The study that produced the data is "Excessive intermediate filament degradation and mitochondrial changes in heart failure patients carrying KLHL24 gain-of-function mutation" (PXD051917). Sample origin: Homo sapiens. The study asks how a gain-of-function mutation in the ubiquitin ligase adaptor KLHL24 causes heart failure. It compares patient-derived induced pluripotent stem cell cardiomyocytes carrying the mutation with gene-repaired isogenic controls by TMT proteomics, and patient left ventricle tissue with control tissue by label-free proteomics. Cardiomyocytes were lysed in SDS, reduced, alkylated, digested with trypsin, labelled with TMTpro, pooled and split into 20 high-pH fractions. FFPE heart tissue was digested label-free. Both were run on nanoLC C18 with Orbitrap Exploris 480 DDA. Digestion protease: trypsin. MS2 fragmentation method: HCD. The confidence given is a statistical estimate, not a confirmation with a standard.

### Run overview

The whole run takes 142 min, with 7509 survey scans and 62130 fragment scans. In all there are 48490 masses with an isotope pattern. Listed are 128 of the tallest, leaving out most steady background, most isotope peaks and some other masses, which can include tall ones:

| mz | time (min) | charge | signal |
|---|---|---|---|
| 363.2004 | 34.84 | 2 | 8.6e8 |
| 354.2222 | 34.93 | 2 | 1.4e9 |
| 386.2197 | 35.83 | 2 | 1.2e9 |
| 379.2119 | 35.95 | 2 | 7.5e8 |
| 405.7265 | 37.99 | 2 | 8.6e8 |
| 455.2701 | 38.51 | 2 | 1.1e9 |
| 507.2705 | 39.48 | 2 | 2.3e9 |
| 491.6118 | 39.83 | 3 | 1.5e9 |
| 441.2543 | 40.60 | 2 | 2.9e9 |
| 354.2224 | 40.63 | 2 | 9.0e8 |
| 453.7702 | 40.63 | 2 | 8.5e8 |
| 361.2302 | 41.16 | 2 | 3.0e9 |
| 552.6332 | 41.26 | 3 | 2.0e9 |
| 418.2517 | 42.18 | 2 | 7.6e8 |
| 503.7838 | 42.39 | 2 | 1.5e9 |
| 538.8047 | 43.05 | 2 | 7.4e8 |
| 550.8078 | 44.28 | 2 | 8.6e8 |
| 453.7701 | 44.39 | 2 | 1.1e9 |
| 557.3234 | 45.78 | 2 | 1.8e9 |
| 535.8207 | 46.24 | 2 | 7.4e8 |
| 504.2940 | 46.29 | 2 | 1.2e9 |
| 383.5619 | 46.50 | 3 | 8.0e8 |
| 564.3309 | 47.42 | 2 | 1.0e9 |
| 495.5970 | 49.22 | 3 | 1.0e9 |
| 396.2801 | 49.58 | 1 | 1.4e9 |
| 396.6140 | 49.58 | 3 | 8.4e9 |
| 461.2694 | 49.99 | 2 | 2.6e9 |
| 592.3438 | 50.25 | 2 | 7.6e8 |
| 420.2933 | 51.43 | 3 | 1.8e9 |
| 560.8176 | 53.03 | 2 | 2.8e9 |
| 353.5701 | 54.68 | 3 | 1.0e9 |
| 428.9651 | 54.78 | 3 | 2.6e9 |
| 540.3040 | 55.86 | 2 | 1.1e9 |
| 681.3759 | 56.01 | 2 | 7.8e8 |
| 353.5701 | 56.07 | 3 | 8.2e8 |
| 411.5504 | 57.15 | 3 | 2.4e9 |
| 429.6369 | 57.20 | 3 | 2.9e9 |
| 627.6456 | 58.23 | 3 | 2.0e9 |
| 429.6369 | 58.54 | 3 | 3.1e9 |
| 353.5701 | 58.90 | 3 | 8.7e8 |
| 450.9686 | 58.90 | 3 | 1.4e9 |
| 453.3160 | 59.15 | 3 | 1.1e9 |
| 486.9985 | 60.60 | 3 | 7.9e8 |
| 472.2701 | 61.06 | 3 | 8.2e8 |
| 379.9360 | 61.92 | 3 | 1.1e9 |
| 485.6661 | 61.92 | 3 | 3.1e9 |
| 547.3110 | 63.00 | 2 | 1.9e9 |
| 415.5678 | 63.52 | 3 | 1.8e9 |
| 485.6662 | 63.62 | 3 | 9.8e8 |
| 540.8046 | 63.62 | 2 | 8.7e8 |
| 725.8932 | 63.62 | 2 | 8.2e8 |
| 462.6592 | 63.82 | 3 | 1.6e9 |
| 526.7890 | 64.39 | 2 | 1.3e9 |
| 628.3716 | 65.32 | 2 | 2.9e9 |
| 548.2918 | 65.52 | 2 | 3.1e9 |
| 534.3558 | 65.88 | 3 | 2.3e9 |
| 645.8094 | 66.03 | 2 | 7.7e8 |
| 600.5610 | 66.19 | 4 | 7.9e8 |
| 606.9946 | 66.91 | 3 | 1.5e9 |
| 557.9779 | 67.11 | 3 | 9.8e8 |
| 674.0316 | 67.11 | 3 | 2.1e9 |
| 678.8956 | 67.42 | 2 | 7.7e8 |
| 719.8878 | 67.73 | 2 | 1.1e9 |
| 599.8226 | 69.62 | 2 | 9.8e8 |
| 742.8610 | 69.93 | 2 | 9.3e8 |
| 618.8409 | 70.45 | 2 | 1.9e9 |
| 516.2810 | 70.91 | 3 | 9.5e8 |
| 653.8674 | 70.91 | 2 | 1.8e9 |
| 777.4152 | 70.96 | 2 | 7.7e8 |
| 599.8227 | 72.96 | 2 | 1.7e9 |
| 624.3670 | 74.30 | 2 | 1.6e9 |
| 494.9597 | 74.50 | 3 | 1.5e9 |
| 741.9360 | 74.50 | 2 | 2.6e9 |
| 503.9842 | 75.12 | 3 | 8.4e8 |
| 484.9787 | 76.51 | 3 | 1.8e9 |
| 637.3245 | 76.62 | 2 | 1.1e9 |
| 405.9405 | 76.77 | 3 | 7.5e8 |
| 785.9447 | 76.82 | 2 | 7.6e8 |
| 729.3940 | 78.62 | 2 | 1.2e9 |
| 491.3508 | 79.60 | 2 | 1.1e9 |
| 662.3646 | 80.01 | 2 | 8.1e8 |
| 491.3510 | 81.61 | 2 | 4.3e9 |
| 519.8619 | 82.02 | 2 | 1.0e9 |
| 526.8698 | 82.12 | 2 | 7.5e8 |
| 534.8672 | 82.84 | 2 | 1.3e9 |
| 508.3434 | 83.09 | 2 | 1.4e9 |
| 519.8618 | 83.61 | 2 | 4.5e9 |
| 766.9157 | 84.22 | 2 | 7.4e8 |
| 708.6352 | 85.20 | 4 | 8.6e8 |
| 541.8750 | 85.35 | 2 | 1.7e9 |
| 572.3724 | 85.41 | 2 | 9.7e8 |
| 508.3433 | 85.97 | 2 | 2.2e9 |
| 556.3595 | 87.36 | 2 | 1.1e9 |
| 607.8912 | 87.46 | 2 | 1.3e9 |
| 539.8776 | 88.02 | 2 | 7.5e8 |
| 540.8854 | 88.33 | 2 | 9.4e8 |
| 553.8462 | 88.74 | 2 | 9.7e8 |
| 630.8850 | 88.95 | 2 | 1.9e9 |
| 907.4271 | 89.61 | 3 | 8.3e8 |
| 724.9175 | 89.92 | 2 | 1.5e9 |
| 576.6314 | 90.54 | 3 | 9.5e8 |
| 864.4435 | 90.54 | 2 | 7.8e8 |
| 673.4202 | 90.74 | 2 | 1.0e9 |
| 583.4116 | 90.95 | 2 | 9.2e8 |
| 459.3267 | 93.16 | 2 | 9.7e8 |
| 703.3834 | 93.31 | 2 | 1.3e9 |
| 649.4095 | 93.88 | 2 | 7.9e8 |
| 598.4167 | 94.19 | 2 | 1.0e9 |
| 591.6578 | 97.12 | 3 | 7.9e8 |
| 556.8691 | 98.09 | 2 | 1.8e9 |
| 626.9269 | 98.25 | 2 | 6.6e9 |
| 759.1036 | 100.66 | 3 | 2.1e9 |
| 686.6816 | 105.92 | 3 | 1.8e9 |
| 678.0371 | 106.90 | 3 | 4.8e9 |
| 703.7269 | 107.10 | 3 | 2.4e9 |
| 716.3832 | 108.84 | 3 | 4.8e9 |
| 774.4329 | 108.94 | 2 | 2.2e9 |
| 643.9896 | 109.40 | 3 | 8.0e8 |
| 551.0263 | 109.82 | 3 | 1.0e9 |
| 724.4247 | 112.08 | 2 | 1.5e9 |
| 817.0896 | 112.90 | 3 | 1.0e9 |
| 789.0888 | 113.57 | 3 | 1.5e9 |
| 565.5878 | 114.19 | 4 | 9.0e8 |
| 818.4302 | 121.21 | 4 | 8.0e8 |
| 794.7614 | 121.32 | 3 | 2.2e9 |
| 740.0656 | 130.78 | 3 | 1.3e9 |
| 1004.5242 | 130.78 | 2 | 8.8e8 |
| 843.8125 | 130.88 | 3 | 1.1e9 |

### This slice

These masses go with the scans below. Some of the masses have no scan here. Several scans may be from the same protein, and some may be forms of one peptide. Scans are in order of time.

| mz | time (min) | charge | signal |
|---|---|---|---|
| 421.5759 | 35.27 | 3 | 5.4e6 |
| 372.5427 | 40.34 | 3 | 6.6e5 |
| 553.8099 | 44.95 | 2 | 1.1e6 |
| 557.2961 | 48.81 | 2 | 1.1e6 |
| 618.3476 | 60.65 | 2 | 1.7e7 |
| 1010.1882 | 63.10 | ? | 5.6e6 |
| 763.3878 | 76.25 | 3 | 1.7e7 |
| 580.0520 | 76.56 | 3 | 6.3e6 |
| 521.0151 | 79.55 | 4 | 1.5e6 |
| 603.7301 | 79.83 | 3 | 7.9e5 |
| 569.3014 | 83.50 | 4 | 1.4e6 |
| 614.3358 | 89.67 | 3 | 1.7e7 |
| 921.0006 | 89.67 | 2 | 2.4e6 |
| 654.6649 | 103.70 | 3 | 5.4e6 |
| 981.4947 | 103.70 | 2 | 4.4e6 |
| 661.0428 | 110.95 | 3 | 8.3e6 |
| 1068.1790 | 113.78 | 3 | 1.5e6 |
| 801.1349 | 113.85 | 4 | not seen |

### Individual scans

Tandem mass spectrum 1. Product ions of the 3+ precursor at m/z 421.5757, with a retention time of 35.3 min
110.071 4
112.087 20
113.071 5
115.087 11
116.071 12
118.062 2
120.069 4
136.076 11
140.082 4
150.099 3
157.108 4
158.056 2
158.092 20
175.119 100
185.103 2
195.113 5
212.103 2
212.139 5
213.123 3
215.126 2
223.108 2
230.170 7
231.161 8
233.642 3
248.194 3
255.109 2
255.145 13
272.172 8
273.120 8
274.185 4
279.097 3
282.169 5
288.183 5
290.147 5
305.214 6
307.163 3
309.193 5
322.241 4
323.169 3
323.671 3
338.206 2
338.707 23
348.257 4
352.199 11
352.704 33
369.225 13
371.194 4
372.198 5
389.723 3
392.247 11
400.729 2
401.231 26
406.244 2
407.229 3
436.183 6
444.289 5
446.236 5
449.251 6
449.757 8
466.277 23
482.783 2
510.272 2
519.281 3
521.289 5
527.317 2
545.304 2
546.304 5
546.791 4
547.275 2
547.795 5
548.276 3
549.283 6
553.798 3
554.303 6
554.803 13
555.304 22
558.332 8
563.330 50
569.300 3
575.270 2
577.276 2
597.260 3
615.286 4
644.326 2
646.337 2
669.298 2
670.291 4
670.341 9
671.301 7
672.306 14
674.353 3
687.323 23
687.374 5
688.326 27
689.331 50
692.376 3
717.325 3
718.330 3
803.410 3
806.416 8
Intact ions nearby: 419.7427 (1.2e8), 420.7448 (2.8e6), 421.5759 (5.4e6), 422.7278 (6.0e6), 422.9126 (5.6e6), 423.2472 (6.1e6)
Fragment ions: Imm-R-NH3 (112.087), y1-H2O (157.108), y1-NH3 (158.092), y1 (175.119), b1 2+ (231.161), y2-NH3 (255.145), y2 (272.172), whole tag (305.214), b4-NH3 2+ (400.729), y4 (446.236), y5 (545.304), y6 (674.353)
Matches: {"(tmtpro)-RQEVSSPR": 0.99}
Protein: TRAF family member-associated NF-kappa-B activator (TANK, Q92844)

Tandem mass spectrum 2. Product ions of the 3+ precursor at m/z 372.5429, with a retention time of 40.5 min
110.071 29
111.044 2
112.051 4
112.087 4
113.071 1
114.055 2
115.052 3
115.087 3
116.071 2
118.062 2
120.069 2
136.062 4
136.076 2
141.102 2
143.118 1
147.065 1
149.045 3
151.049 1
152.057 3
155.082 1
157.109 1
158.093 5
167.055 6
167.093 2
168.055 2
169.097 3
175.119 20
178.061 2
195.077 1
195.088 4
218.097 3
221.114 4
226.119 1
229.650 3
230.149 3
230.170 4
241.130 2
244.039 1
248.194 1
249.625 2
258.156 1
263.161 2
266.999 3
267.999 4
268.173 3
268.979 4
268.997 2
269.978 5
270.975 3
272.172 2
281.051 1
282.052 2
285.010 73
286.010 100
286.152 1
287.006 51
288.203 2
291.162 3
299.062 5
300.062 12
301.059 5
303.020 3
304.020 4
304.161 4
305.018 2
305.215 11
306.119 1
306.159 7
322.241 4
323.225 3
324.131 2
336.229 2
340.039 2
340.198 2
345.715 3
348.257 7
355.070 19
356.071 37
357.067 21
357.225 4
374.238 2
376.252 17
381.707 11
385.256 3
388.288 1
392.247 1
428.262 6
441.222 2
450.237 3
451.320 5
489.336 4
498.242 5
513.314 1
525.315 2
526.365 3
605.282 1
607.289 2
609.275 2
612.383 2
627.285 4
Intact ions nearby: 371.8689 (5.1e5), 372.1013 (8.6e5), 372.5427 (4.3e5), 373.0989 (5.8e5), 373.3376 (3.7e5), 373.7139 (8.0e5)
Fragment ions: Imm-H (110.071), Imm-R-NH3 (112.087), y1-H2O (157.109), y1-NH3 (158.093), y1 (175.119), y3 2+ (221.114), y4 2+ (249.625), y2-H2O (286.152), y2 (304.161), whole tag (305.215), a1 (348.257), b1 (376.252), y3 (441.222), b2 (489.336), y4 (498.242), y5-H2O (609.275), y5 (627.285)
Matches: {"(tmtpro)-ALEGHER": 0.99}
Protein: E3 ubiquitin-protein ligase synoviolin (SYVN1, Q86TM6)

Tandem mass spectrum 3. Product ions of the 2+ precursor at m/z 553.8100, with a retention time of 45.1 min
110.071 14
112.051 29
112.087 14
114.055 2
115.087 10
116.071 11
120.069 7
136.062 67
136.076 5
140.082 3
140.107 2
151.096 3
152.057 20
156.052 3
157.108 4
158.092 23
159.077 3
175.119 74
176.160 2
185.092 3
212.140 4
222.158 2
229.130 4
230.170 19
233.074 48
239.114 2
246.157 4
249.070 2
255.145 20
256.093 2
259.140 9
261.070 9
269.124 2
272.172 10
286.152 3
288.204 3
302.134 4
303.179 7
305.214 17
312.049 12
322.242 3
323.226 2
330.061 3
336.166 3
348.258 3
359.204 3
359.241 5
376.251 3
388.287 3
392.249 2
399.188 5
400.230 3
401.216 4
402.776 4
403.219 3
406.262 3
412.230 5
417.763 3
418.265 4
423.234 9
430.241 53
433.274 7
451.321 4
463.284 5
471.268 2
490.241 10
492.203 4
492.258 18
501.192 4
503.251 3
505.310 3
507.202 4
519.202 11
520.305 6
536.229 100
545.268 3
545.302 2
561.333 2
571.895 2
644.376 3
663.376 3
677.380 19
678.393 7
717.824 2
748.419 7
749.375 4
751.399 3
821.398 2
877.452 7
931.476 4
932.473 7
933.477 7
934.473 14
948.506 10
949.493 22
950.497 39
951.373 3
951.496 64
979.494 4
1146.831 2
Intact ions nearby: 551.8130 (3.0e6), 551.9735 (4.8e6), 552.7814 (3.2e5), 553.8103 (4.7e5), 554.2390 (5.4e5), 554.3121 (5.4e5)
Compared with scan 1, this peptide measures about 156.10 Da lighter. The peaks in common include that scan's y1, y2 and y5.
Fragment ions: Imm-R-NH3 (112.087), y1-H2O (157.108), y1-NH3 (158.092), y1 (175.119), y2-NH3 (255.145), y2 (272.172), whole tag (305.214), y3 (359.204), b1 (433.274), y5 (545.302), b4 (748.419)
Matches: {"(tmtpro)-QEVSSPR": 0.50}
Protein: TRAF family member-associated NF-kappa-B activator (TANK, Q92844), if the peptide is right

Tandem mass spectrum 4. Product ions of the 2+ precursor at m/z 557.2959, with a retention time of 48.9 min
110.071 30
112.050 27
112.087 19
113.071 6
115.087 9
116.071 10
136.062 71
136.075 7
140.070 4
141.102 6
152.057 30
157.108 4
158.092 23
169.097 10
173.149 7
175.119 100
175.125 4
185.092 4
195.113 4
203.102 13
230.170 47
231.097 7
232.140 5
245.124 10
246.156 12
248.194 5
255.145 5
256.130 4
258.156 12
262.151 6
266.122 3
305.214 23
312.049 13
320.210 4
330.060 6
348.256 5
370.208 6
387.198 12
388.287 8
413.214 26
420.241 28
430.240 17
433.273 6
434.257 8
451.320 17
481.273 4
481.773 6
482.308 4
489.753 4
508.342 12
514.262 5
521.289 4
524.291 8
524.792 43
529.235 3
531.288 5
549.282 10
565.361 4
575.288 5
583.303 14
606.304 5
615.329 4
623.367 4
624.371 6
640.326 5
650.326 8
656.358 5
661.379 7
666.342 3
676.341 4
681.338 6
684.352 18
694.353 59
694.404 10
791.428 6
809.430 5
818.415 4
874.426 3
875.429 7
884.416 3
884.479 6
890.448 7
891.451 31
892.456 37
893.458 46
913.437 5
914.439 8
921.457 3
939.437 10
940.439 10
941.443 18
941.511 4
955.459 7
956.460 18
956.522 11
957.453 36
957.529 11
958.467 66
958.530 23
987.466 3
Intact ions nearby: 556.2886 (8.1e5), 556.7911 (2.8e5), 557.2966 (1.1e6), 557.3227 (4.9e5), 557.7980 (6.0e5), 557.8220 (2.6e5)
Fragment ions: Imm-R-NH3 (112.087), Imm-Y (136.075), y1-H2O (157.108), y1-NH3 (158.092), y1 (175.119), y2-NH3 (245.124), PAS internal (256.130), y2 (262.151), whole tag (305.214), y4-NH3 (413.214), b1 (420.241), y4 (430.240), y5-NH3 (514.262), y5 (531.288), b2 (583.303), a3 (656.358), b3-H2O (666.342), y6-H2O (676.341), b3 (684.352), y6 (694.353), b6-H2O (921.457)
Matches: {"(tmtpro)-DYTPASR": 0.75}
Protein: Ankyrin repeat and IBR domain-containing protein 1 (ANKIB1, Q9P2G1), if the peptide is right

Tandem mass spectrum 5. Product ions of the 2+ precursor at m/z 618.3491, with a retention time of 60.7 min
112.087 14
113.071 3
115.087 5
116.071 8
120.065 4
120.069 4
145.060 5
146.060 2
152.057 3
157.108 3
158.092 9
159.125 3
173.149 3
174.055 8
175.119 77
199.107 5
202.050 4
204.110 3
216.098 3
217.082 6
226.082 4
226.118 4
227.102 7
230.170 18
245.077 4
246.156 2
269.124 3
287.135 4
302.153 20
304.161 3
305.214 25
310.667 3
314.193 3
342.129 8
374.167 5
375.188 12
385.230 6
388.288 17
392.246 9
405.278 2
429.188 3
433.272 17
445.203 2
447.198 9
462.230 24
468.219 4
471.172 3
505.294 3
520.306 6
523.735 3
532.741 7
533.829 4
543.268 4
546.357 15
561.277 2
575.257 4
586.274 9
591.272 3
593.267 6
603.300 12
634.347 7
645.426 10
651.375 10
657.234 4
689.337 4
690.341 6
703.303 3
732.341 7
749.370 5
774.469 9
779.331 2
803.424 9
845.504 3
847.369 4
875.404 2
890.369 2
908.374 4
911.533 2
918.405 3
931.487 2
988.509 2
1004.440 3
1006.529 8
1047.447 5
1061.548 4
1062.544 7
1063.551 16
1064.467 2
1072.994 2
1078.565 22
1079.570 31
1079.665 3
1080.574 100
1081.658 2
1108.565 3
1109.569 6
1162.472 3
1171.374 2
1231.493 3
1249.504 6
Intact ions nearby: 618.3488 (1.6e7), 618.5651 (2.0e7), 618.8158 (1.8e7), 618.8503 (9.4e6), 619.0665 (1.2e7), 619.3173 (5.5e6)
Fragment ions: Imm-R-NH3 (112.087), y1-H2O (157.108), y1-NH3 (158.092), y1 (175.119), y2-NH3 (287.135), y2 (304.161), whole tag (305.214), y3-NH3 (374.167), a1 (405.278), b1 (433.272), y4-NH3 (445.203), y4 (462.230), b2 (546.357), y5 (591.272), b3 (645.426), y6 (690.341), b4 (774.469), y7 (803.424), b5 (845.504)
Matches: {"(tmtpro)-QLVEASER": 0.99}
Protein: Serine/threonine-protein kinase MRCK beta (CDC42BPB, Q9Y5S2)

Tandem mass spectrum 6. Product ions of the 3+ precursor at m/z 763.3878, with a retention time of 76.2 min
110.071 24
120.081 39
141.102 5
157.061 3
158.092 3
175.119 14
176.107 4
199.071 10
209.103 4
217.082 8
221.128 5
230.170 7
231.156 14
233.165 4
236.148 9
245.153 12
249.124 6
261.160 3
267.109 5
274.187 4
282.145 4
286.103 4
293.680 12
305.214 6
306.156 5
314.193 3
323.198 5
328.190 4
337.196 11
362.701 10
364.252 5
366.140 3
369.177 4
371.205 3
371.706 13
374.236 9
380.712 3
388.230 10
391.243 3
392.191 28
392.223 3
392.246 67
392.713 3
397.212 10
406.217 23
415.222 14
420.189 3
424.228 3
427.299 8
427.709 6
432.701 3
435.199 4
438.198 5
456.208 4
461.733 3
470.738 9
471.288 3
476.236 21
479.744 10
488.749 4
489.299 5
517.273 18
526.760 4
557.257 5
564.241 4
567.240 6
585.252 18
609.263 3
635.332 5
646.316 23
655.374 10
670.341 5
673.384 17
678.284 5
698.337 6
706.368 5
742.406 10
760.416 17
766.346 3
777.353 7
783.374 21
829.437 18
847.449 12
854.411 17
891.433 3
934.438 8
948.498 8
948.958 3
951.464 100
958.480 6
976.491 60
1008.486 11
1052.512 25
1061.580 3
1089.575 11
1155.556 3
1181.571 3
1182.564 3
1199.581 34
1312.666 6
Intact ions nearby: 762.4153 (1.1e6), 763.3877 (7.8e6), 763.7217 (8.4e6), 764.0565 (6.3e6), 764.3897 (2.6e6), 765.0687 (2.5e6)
Fragment ions: Imm-H (110.071), Imm-F (120.081), y1-NH3 (158.092), y1 (175.119), SE-H2O internal (199.071), AH internal (209.103), SE internal (217.082), FT-CO internal (221.128), IF-CO internal (233.165), FT internal (249.124), IF internal (261.160), HE internal (267.109), y2 (274.187), PPS internal (282.145), whole tag (305.214), PAH internal (306.156), a1 (364.252), PPSS internal (369.177), y3-NH3 (371.205), y3 (388.230), y6 2+ (392.191), b1 (392.246), y7 2+ (427.709), PAHE internal (435.199), PPSSS internal (456.208), b2-H2O (471.288), y8 2+ (476.236), b2 (489.299), y4 (517.273), y9 2+ (526.760), PAHEE internal (564.241), PPSSSE internal (585.252), y5 (646.316), b4-H2O (655.374), b4 (673.384), PAHEEN internal (678.284), b5-H2O (742.406), b5 (760.416), y6-NH3 (766.346), y6 (783.374), b6-H2O (829.437), b6 (847.449), y7 (854.411), y16-H2O 2+ (891.433), y8-NH3 (934.438), a7 (948.498), y17 2+ (948.958), y8 (951.464), b7-H2O (958.480), b7 (976.491), y9 (1052.512), a8 (1061.580), b8 (1089.575), y10-H2O (1181.571), y10-NH3 (1182.564), y10 (1199.581), y11 (1312.666)
Matches: {"(tmtpro)-SPPSSSEIFTPAHEENVR": 0.99}
Protein: Mapk-regulated corepressor-interacting protein 1 (MCRIP1, C9JLW8)

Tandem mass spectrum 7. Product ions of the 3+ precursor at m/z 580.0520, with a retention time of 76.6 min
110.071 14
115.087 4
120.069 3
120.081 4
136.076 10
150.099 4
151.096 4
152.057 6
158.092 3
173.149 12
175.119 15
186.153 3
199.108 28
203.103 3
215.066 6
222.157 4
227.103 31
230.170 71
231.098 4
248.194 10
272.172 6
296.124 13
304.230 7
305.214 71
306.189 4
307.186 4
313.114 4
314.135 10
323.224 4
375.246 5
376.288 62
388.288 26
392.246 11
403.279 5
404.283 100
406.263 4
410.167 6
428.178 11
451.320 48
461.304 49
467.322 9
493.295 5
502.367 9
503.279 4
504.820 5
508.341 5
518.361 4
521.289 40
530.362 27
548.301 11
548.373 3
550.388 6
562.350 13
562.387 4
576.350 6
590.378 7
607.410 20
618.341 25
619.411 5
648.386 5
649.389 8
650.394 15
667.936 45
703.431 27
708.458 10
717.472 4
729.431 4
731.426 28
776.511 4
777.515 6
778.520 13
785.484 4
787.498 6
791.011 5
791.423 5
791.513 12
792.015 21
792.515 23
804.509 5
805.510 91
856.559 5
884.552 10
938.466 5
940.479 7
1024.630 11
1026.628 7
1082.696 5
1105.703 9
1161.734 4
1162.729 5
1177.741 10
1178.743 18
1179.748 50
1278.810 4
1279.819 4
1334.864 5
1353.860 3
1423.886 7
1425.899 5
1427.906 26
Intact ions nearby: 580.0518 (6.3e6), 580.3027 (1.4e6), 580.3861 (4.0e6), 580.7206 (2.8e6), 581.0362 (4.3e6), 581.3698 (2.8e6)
Fragment ions: whole tag (305.214), a1 (376.288), b1 (404.283), y1 (451.320), b3 2+ (467.322), y2 (550.388), y3-NH3 (590.378), y3 (607.410), y6 2+ (619.411), y7 2+ (667.936), y4 (708.458), PK(tmtpro)PTG internal (785.484), y5-H2O (787.498), y5 (805.510), PK(tmtpro)PTGV internal (884.552), y7 (1334.864)
Matches: {"(tmtpro)-VPK(tmtpro)PTGVK(tmtpro)": 0.99}
Protein: Serine/threonine-protein kinase MRCK beta (CDC42BPB, Q9Y5S2)

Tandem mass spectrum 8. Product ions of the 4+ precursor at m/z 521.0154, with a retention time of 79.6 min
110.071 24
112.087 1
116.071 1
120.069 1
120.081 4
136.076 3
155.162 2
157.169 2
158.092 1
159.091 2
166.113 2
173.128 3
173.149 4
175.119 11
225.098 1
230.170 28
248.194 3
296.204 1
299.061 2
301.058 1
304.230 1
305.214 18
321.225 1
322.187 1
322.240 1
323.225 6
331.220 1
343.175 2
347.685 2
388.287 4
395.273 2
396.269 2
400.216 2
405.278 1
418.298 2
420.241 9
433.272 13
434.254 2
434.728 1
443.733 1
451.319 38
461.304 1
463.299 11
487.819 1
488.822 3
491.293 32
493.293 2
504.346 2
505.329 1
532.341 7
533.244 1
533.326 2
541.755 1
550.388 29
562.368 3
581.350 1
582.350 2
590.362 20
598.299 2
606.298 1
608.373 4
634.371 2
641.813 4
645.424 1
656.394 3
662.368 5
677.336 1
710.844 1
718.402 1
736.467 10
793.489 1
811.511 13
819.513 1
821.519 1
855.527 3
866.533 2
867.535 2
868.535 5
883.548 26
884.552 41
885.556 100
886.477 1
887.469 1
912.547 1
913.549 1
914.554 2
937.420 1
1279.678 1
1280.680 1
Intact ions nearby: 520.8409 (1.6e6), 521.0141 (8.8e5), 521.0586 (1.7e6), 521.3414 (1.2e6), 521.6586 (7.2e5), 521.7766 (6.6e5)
Fragment ions: Imm-H (110.071), Imm-R-NH3 (112.087), Imm-Y (136.076), y1-NH3 (158.092), y2 2+ (166.113), y1 (175.119), whole tag (305.214), y2 (331.220), y5 2+ (347.685), b4 2+ (400.216), b1 (420.241), b5-H2O 2+ (434.728), b5 2+ (443.733), a2 (505.329), y8-NH3 2+ (533.244), b2 (533.326), y8 2+ (541.755), y9 2+ (598.299), y4-NH3 (606.298), a3 (634.371), y10 2+ (641.813), b3 (662.368), y5-NH3 (677.336), y7-NH3 (937.420)
Matches: {"(tmtpro)-DLEHSLQMEAYERR": 0.90}
Protein: Serine/threonine-protein kinase MRCK beta (CDC42BPB, Q9Y5S2)

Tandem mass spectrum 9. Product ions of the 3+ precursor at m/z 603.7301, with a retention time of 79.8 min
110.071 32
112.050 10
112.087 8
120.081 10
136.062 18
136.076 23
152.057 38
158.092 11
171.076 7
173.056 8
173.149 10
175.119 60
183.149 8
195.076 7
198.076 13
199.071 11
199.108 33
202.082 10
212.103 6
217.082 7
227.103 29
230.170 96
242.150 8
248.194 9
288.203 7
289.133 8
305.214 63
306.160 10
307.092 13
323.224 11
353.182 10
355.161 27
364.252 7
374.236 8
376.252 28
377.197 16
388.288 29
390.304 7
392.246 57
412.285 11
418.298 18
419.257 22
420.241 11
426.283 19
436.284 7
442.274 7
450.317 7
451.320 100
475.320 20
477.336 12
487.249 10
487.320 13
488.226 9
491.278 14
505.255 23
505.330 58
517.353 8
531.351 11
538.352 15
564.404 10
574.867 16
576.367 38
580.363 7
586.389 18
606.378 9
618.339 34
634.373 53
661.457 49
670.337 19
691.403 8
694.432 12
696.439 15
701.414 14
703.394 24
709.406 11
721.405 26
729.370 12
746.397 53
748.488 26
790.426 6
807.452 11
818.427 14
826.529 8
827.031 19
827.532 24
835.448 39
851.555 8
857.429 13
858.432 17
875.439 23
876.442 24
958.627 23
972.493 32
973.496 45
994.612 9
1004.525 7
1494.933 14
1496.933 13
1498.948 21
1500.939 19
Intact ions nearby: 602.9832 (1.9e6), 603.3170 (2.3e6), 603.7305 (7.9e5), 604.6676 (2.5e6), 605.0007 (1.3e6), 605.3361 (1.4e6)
Fragment ions: whole tag (305.214), b1 (419.257), b2 2+ (426.283), y1 (451.320), b4 2+ (531.351), y2 (564.404), b5 2+ (574.867), y3 (661.457), y4 (748.488), b2 (851.555), y6 (958.627)
Matches: {"(tmtpro)-NK(tmtpro)PLSPIK(tmtpro)": 0.90}
Protein: Replication factor C subunit 1 (RFC1, P35251)
Likely co-fragmented peptide: (tmtpro)-SLESNPEQLQAMR, charge 3, m/z 602.98; its peaks: y1 (175.119), y2 (306.160), y3 (377.197), y4 (505.255), b2 (505.330), y5 (618.339), b3 (634.373), b4 (721.405), y6 (746.397), b5 (835.448), y7 (875.439), y8 (972.493)

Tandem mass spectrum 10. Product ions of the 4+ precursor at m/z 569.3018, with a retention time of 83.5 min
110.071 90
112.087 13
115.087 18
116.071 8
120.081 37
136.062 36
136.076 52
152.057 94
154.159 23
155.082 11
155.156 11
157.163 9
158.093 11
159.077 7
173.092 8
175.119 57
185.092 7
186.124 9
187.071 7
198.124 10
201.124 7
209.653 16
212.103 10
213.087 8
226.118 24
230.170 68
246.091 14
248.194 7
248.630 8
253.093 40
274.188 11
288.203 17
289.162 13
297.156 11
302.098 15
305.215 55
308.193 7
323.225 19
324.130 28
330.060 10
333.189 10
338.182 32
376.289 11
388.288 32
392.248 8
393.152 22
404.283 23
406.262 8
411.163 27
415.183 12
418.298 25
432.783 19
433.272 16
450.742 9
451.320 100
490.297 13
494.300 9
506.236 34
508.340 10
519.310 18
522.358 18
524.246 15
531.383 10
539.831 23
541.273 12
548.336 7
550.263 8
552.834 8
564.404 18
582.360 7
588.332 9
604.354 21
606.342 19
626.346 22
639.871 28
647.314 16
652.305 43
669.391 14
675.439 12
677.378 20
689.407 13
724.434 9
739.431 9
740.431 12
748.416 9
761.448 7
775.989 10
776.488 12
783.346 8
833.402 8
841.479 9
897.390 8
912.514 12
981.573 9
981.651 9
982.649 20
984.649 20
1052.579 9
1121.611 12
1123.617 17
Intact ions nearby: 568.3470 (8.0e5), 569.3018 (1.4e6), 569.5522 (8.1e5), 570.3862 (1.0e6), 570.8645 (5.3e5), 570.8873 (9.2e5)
Fragment ions: Imm-H (110.071), Imm-R-NH3 (112.087), y1-NH3 (158.093), y1 (175.119), b2 (253.093), whole tag (305.215), b3 (324.130), y3 (333.189), b4-H2O (393.152), b4 (411.163), AEVD internal (415.183), y5 2+ (432.783), y6 2+ (490.297), b5-H2O (506.236), b5 (524.246), y7 2+ (539.831), y8 2+ (604.354), y9 2+ (639.871), b6 (652.305), y10 2+ (689.407), b7 (783.346), b8 (897.390)
Matches: {"DHASIQMNVAEVDK(tmtpro)VTGR": 0.99}
Protein: Small ribosomal subunit protein eS21 (RPS21, P63220)

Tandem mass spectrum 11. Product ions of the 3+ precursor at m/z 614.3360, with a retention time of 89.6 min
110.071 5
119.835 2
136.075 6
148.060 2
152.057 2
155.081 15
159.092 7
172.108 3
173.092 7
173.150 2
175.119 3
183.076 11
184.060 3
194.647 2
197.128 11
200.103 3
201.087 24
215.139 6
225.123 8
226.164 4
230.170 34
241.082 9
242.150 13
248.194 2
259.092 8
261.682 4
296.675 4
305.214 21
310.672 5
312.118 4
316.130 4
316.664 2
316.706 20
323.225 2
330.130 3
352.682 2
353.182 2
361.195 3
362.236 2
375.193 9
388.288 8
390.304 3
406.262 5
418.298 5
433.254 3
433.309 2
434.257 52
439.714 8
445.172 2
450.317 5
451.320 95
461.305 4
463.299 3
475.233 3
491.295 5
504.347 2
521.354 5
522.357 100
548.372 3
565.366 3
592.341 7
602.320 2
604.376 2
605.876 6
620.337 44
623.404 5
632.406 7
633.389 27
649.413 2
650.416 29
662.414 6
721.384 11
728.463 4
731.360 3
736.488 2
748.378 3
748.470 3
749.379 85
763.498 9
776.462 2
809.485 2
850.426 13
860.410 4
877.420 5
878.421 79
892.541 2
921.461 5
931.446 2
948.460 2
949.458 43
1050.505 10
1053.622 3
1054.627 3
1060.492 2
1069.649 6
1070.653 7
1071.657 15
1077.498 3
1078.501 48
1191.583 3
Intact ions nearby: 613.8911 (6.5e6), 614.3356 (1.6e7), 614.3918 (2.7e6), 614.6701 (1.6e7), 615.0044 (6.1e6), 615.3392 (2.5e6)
Fragment ions: Imm-W (159.092), QA-CO internal (172.108), EA-CO internal (173.092), EA-H2O internal (183.076), QA internal (200.103), EA internal (201.087), y1 2+ (226.164), EE-H2O internal (241.082), LQ internal (242.150), EE internal (259.092), y2 2+ (261.682), whole tag (305.214), EEA-H2O internal (312.118), WE internal (316.130), EEA internal (330.130), a1 (406.262), y1-H2O (433.309), b1 (434.257), WEE internal (445.172), y1 (451.320), y2-H2O (504.347), y2 (522.357), a2 (592.341), b2-H2O (602.320), b2 (620.337), y3-H2O (632.406), y3-NH3 (633.389), y3 (650.416), a3 (721.384), b3 (749.379), y4 (763.498), a4 (850.426), b4-H2O (860.410), b4 (878.421), y5 (892.541), a5 (921.461), b5-H2O (931.446), b5 (949.458), a6 (1050.505), b6-H2O (1060.492), b6 (1078.501), b7 (1191.583)
Matches: {"(tmtpro)-EWEEAELQAK(tmtpro)": 0.99}
Protein: Amyloid beta precursor like protein 2 (APLP2, Q06481)

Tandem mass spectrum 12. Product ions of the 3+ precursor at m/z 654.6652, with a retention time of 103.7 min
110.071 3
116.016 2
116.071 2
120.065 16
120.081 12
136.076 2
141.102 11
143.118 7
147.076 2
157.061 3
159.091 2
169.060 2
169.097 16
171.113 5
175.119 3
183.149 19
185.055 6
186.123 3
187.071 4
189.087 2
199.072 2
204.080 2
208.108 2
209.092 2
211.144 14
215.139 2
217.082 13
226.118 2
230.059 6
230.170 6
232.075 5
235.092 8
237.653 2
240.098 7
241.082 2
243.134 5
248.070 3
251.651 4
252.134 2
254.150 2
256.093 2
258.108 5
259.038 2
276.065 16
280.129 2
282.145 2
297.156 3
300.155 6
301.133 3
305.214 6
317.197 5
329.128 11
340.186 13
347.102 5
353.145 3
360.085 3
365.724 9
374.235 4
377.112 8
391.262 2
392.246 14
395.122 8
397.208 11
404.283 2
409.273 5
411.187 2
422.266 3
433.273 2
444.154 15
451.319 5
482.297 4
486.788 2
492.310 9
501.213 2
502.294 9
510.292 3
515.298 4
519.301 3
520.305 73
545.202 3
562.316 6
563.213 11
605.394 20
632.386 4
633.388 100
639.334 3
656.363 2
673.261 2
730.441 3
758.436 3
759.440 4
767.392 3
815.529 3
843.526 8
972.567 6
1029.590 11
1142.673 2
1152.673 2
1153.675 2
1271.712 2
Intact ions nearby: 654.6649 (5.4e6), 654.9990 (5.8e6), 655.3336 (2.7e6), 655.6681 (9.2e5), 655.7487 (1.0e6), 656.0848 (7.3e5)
Fragment ions: y1 (120.065), PA-CO internal (141.102), GL-CO internal (143.118), EG-H2O internal (169.060), PA internal (169.097), GL internal (171.113), LP-CO internal (183.149), EG internal (187.071), AC(cam)-CO internal (204.080), LP internal (211.144), LE-CO internal (215.139), y2-H2O (217.082), QP internal (226.118), AC(cam) internal (232.075), y2 (235.092), EQ-H2O internal (240.098), LE internal (243.134), C(cam)D-CO internal (248.070), EQ internal (258.108), C(cam)D internal (276.065), LEG-H2O internal (282.145), QPA internal (297.156), LEG internal (300.155), whole tag (305.214), PAC(cam) internal (329.128), PLE internal (340.186), AC(cam)D internal (347.102), y3-H2O (377.112), b1 (392.246), y3 (395.122), PLEG internal (397.208), PAC(cam)D internal (444.154), a2 (492.310), b2-H2O (502.294), PLEGL internal (510.292), b2 (520.305), y5-H2O (545.202), y5 (563.213), a3 (605.394), b3 (633.388), PLEGLE internal (639.334), y6-H2O (673.261), b4 (730.441), a5 (815.529), b5 (843.526), b6 (972.567), b7 (1029.590), b8 (1142.673), b9 (1271.712)
Matches: {"(tmtpro)-SQLPLEGLEQPAC(cam)DT": 0.99}
Protein: Serine/threonine-protein kinase MRCK beta (CDC42BPB, Q9Y5S2)

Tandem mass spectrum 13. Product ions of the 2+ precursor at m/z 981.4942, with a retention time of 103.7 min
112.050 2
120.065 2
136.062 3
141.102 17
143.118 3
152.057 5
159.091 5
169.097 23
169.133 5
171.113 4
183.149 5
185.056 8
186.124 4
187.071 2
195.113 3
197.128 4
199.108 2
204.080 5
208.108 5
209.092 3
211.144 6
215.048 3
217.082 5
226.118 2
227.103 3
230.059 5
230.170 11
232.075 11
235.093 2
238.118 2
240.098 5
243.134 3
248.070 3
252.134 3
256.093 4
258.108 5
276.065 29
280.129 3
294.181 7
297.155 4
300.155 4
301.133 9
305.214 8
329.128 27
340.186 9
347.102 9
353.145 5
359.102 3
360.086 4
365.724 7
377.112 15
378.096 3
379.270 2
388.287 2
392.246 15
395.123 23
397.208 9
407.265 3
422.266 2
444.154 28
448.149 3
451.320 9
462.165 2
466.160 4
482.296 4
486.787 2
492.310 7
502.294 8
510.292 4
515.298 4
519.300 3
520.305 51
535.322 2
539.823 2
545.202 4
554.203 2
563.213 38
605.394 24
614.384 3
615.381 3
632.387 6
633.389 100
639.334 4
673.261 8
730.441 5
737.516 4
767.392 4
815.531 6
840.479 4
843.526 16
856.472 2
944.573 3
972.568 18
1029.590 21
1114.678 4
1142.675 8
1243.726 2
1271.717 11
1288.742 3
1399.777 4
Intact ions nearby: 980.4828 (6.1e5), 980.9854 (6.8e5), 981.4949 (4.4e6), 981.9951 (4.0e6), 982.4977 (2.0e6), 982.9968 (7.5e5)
Same neutral mass as scan 12, at another charge and at about the same time. Shared peaks include scan 12's b6, b7, b8, b9, y1, y2, y3 and y5.
Fragment ions: y1 (120.065), PA-CO internal (141.102), GL-CO internal (143.118), PA internal (169.097), GL internal (171.113), LP-CO internal (183.149), EG internal (187.071), AC(cam)-CO internal (204.080), LP internal (211.144), y2-H2O (217.082), QP internal (226.118), AC(cam) internal (232.075), y2 (235.093), EQ-H2O internal (240.098), LE internal (243.134), C(cam)D-CO internal (248.070), EQ internal (258.108), C(cam)D internal (276.065), QPA internal (297.155), LEG internal (300.155), whole tag (305.214), PAC(cam) internal (329.128), PLE internal (340.186), AC(cam)D internal (347.102), y3-H2O (377.112), b1 (392.246), y3 (395.123), PLEG internal (397.208), PAC(cam)D internal (444.154), y4-H2O (448.149), y4 (466.160), a2 (492.310), b2-H2O (502.294), PLEGL internal (510.292), b2 (520.305), y5-H2O (545.202), y5 (563.213), a3 (605.394), b3-H2O (615.381), b3 (633.389), PLEGLE internal (639.334), y6-H2O (673.261), b4 (730.441), a5 (815.531), b5 (843.526), a6 (944.573), b6 (972.568), b7 (1029.590), a8 (1114.678), b8 (1142.675), a9 (1243.726), b9 (1271.717), b10 (1399.777)
Matches: {"(tmtpro)-SQLPLEGLEQPAC(cam)DT": 0.99}
Protein: Serine/threonine-protein kinase MRCK beta (CDC42BPB, Q9Y5S2)

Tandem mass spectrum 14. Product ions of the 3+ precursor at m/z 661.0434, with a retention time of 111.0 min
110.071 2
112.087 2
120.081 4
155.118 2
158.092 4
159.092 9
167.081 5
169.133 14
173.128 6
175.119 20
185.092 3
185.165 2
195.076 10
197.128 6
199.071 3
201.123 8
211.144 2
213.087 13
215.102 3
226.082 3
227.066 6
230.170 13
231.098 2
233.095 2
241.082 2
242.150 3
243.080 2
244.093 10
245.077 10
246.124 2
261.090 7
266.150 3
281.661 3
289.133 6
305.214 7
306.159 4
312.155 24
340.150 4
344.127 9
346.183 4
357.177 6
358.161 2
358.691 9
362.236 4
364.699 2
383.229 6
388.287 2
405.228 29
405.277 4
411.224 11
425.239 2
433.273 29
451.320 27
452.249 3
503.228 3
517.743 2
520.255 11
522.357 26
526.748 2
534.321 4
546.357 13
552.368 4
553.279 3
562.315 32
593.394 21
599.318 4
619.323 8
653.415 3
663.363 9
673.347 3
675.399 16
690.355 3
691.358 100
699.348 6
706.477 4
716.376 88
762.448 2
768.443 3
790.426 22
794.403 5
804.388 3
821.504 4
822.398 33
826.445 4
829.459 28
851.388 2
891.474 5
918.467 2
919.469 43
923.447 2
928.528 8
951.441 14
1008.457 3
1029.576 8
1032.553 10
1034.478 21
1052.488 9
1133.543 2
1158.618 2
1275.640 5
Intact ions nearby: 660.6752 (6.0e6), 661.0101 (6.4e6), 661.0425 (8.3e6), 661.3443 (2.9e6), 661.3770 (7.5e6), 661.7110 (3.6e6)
Fragment ions: whole tag (305.214), LED-H2O internal (340.150), LQD internal (357.177), LED internal (358.161), a1 (405.277), b1 (433.273), y1 (451.320), y2 (522.357), b2 (546.357), y3 (593.394), b3 (675.399), y4 (706.477), b4 (790.426), y5 (821.504), a5 (891.474), b5 (919.469), b6 (1032.553), b8 (1275.640)
Matches: {"(tmtpro)-QLEDELQDLAAK(tmtpro)": 0.99}
Protein: Serine/threonine-protein kinase MRCK beta (CDC42BPB, Q9Y5S2)
Likely co-fragmented peptide: (tmtpro)-GAEEMETVIPVDVMR, charge 3, m/z 660.67; its peaks: y1 (175.119), y2 (306.159), y3 (405.228), y4 (520.255), b3 (562.315), y5 (619.323), b4 (691.358), y6 (716.376), b5 (822.398), y7 (829.459), y8 (928.528), b6 (951.441), y9 (1029.576), b7 (1052.488), y10 (1158.618)

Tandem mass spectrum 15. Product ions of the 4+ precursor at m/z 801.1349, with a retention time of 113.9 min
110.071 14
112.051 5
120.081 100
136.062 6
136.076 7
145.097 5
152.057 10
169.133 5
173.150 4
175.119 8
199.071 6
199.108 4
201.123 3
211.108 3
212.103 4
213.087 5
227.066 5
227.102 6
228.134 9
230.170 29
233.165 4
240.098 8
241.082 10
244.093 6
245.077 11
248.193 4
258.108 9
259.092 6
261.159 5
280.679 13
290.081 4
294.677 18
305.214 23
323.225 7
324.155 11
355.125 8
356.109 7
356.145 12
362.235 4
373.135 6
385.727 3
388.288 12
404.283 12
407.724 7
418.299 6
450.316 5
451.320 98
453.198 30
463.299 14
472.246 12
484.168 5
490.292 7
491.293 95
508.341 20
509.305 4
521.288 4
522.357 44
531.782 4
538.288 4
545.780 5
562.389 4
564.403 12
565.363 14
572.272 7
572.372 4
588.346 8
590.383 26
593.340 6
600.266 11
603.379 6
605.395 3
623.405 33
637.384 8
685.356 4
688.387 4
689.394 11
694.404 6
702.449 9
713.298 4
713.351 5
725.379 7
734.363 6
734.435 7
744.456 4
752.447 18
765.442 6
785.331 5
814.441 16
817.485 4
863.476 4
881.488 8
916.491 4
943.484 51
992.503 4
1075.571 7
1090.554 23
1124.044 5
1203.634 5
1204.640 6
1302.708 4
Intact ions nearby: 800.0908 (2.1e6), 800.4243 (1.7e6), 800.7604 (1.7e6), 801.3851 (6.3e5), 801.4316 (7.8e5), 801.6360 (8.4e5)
Fragment ions: Imm-F (120.081), PE-CO internal (199.108), ED-H2O internal (227.066), PE internal (227.102), VQ internal (228.134), FL-CO internal (233.165), QE-H2O internal (240.098), EE-H2O internal (241.082), QD internal (244.093), ED internal (245.077), QE internal (258.108), EE internal (259.092), FL internal (261.159), C(cam)E internal (290.081), whole tag (305.214), PPE internal (324.155), QED-H2O internal (355.125), PEE internal (356.145), QED internal (373.135), y1 (451.320), PPEE internal (453.198), a1 (463.299), b1 (491.293), y2 (522.357), b2 (588.346), PPEEF internal (600.266), y3-H2O (605.395), y3 (623.405), PPEEFL internal (713.351), y4-H2O (734.435), y4 (752.447), b4 (814.441), y5-H2O (863.476), y5 (881.488), b5 (943.484), b6 (1090.554), b7 (1203.634), b7 isotope (1204.640), b8 (1302.708)
Matches: {"(tmtpro)-WPPEEFLVQEDEQDNC(cam)EETAK(tmtpro)": 0.99}
Protein: Protein LBH (LBH, Q53QV2)

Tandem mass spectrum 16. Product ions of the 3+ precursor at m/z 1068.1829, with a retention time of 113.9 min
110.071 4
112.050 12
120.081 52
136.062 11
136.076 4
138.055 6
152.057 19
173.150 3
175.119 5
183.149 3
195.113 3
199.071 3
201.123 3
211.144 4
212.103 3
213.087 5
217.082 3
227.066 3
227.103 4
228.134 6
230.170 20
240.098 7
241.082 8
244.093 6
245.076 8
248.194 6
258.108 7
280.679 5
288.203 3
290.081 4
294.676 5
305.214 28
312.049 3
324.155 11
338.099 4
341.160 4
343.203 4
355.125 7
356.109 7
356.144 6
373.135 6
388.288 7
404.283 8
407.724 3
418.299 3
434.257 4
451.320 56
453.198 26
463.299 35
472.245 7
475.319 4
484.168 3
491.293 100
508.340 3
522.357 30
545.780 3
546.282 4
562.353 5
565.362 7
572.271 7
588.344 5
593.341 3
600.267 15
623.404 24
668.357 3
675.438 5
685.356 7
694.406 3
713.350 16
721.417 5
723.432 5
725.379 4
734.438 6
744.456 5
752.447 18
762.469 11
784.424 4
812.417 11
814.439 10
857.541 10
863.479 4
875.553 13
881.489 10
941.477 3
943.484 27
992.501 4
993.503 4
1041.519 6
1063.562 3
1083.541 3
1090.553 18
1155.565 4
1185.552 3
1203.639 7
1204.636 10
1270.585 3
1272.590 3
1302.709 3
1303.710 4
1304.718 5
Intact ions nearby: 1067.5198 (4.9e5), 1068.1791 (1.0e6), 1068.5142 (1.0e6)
Fragment ions: Imm-F (120.081), PP internal (195.113), ED-CO internal (217.082), ED-H2O internal (227.066), PE internal (227.103), VQ internal (228.134), QE-H2O internal (240.098), QD internal (244.093), ED internal (245.076), QE internal (258.108), C(cam)E internal (290.081), whole tag (305.214), PPE internal (324.155), QED-H2O internal (355.125), PEE internal (356.144), QED internal (373.135), y1 (451.320), PPEE internal (453.198), a1 (463.299), b1 (491.293), y2 (522.357), b2 (588.344), PPEEF internal (600.267), y3 (623.404), PPEEFL internal (713.350), y4-H2O (734.438), y4 (752.447), b4 (814.439), y5-H2O (863.479), y5 (881.489), b5 (943.484), y6 (1041.519), b6 (1090.553), y7 (1155.565), b7 (1203.639), b7 isotope (1204.636), y8 (1270.585), b8 (1302.709), b8 isotope (1303.710), b8 2nd isotope (1304.718)
Matches: {"(tmtpro)-WPPEEFLVQEDEQDNC(cam)EETAK(tmtpro) via the M+1 peak": 0.98}
Protein: Protein LBH (LBH, Q53QV2)

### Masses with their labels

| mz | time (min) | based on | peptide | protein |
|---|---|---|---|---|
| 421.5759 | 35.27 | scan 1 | (tmtpro)-RQEVSSPR | TANK |
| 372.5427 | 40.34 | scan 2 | (tmtpro)-ALEGHER | SYVN1 |
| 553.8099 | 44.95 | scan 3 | (tmtpro)-QEVSSPR (uncertain) | TANK, if the peptide is right |
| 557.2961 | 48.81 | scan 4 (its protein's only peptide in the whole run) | (tmtpro)-DYTPASR (uncertain) | ANKIB1, if the peptide is right (rests on one peptide) |
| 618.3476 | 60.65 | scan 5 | (tmtpro)-QLVEASER | CDC42BPB |
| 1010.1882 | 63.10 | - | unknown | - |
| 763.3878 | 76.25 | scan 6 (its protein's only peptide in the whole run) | (tmtpro)-SPPSSSEIFTPAHEENVR | MCRIP1 (rests on one peptide) |
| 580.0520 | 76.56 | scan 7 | (tmtpro)-VPK(tmtpro)PTGVK(tmtpro) | CDC42BPB |
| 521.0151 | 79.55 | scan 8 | (tmtpro)-DLEHSLQMEAYERR | CDC42BPB |
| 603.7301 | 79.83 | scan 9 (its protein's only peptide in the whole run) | (tmtpro)-NK(tmtpro)PLSPIK(tmtpro) | RFC1 (rests on one peptide) |
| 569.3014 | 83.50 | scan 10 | DHASIQMNVAEVDK(tmtpro)VTGR | RPS21 |
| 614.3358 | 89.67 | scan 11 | (tmtpro)-EWEEAELQAK(tmtpro) | APLP2 |
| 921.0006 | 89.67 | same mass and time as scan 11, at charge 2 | (tmtpro)-EWEEAELQAK(tmtpro) | APLP2 |
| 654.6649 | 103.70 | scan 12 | (tmtpro)-SQLPLEGLEQPAC(cam)DT | CDC42BPB |
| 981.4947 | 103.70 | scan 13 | (tmtpro)-SQLPLEGLEQPAC(cam)DT | CDC42BPB |
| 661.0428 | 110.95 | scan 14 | (tmtpro)-QLEDELQDLAAK(tmtpro) | CDC42BPB |
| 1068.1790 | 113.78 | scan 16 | (tmtpro)-WPPEEFLVQEDEQDNC(cam)EETAK(tmtpro) via the M+1 peak | LBH |
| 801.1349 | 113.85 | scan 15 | (tmtpro)-WPPEEFLVQEDEQDNC(cam)EETAK(tmtpro) | LBH |

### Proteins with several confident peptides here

- Scans 5, 7, 8, 12, 13 and 14: 5 peptides of Serine/threonine-protein kinase MRCK beta (CDC42BPB, Q9Y5S2). These scans cover residues 433-446, 548-555, 796-807, 1104-1111 and 1697-1711 of its 1711 residues.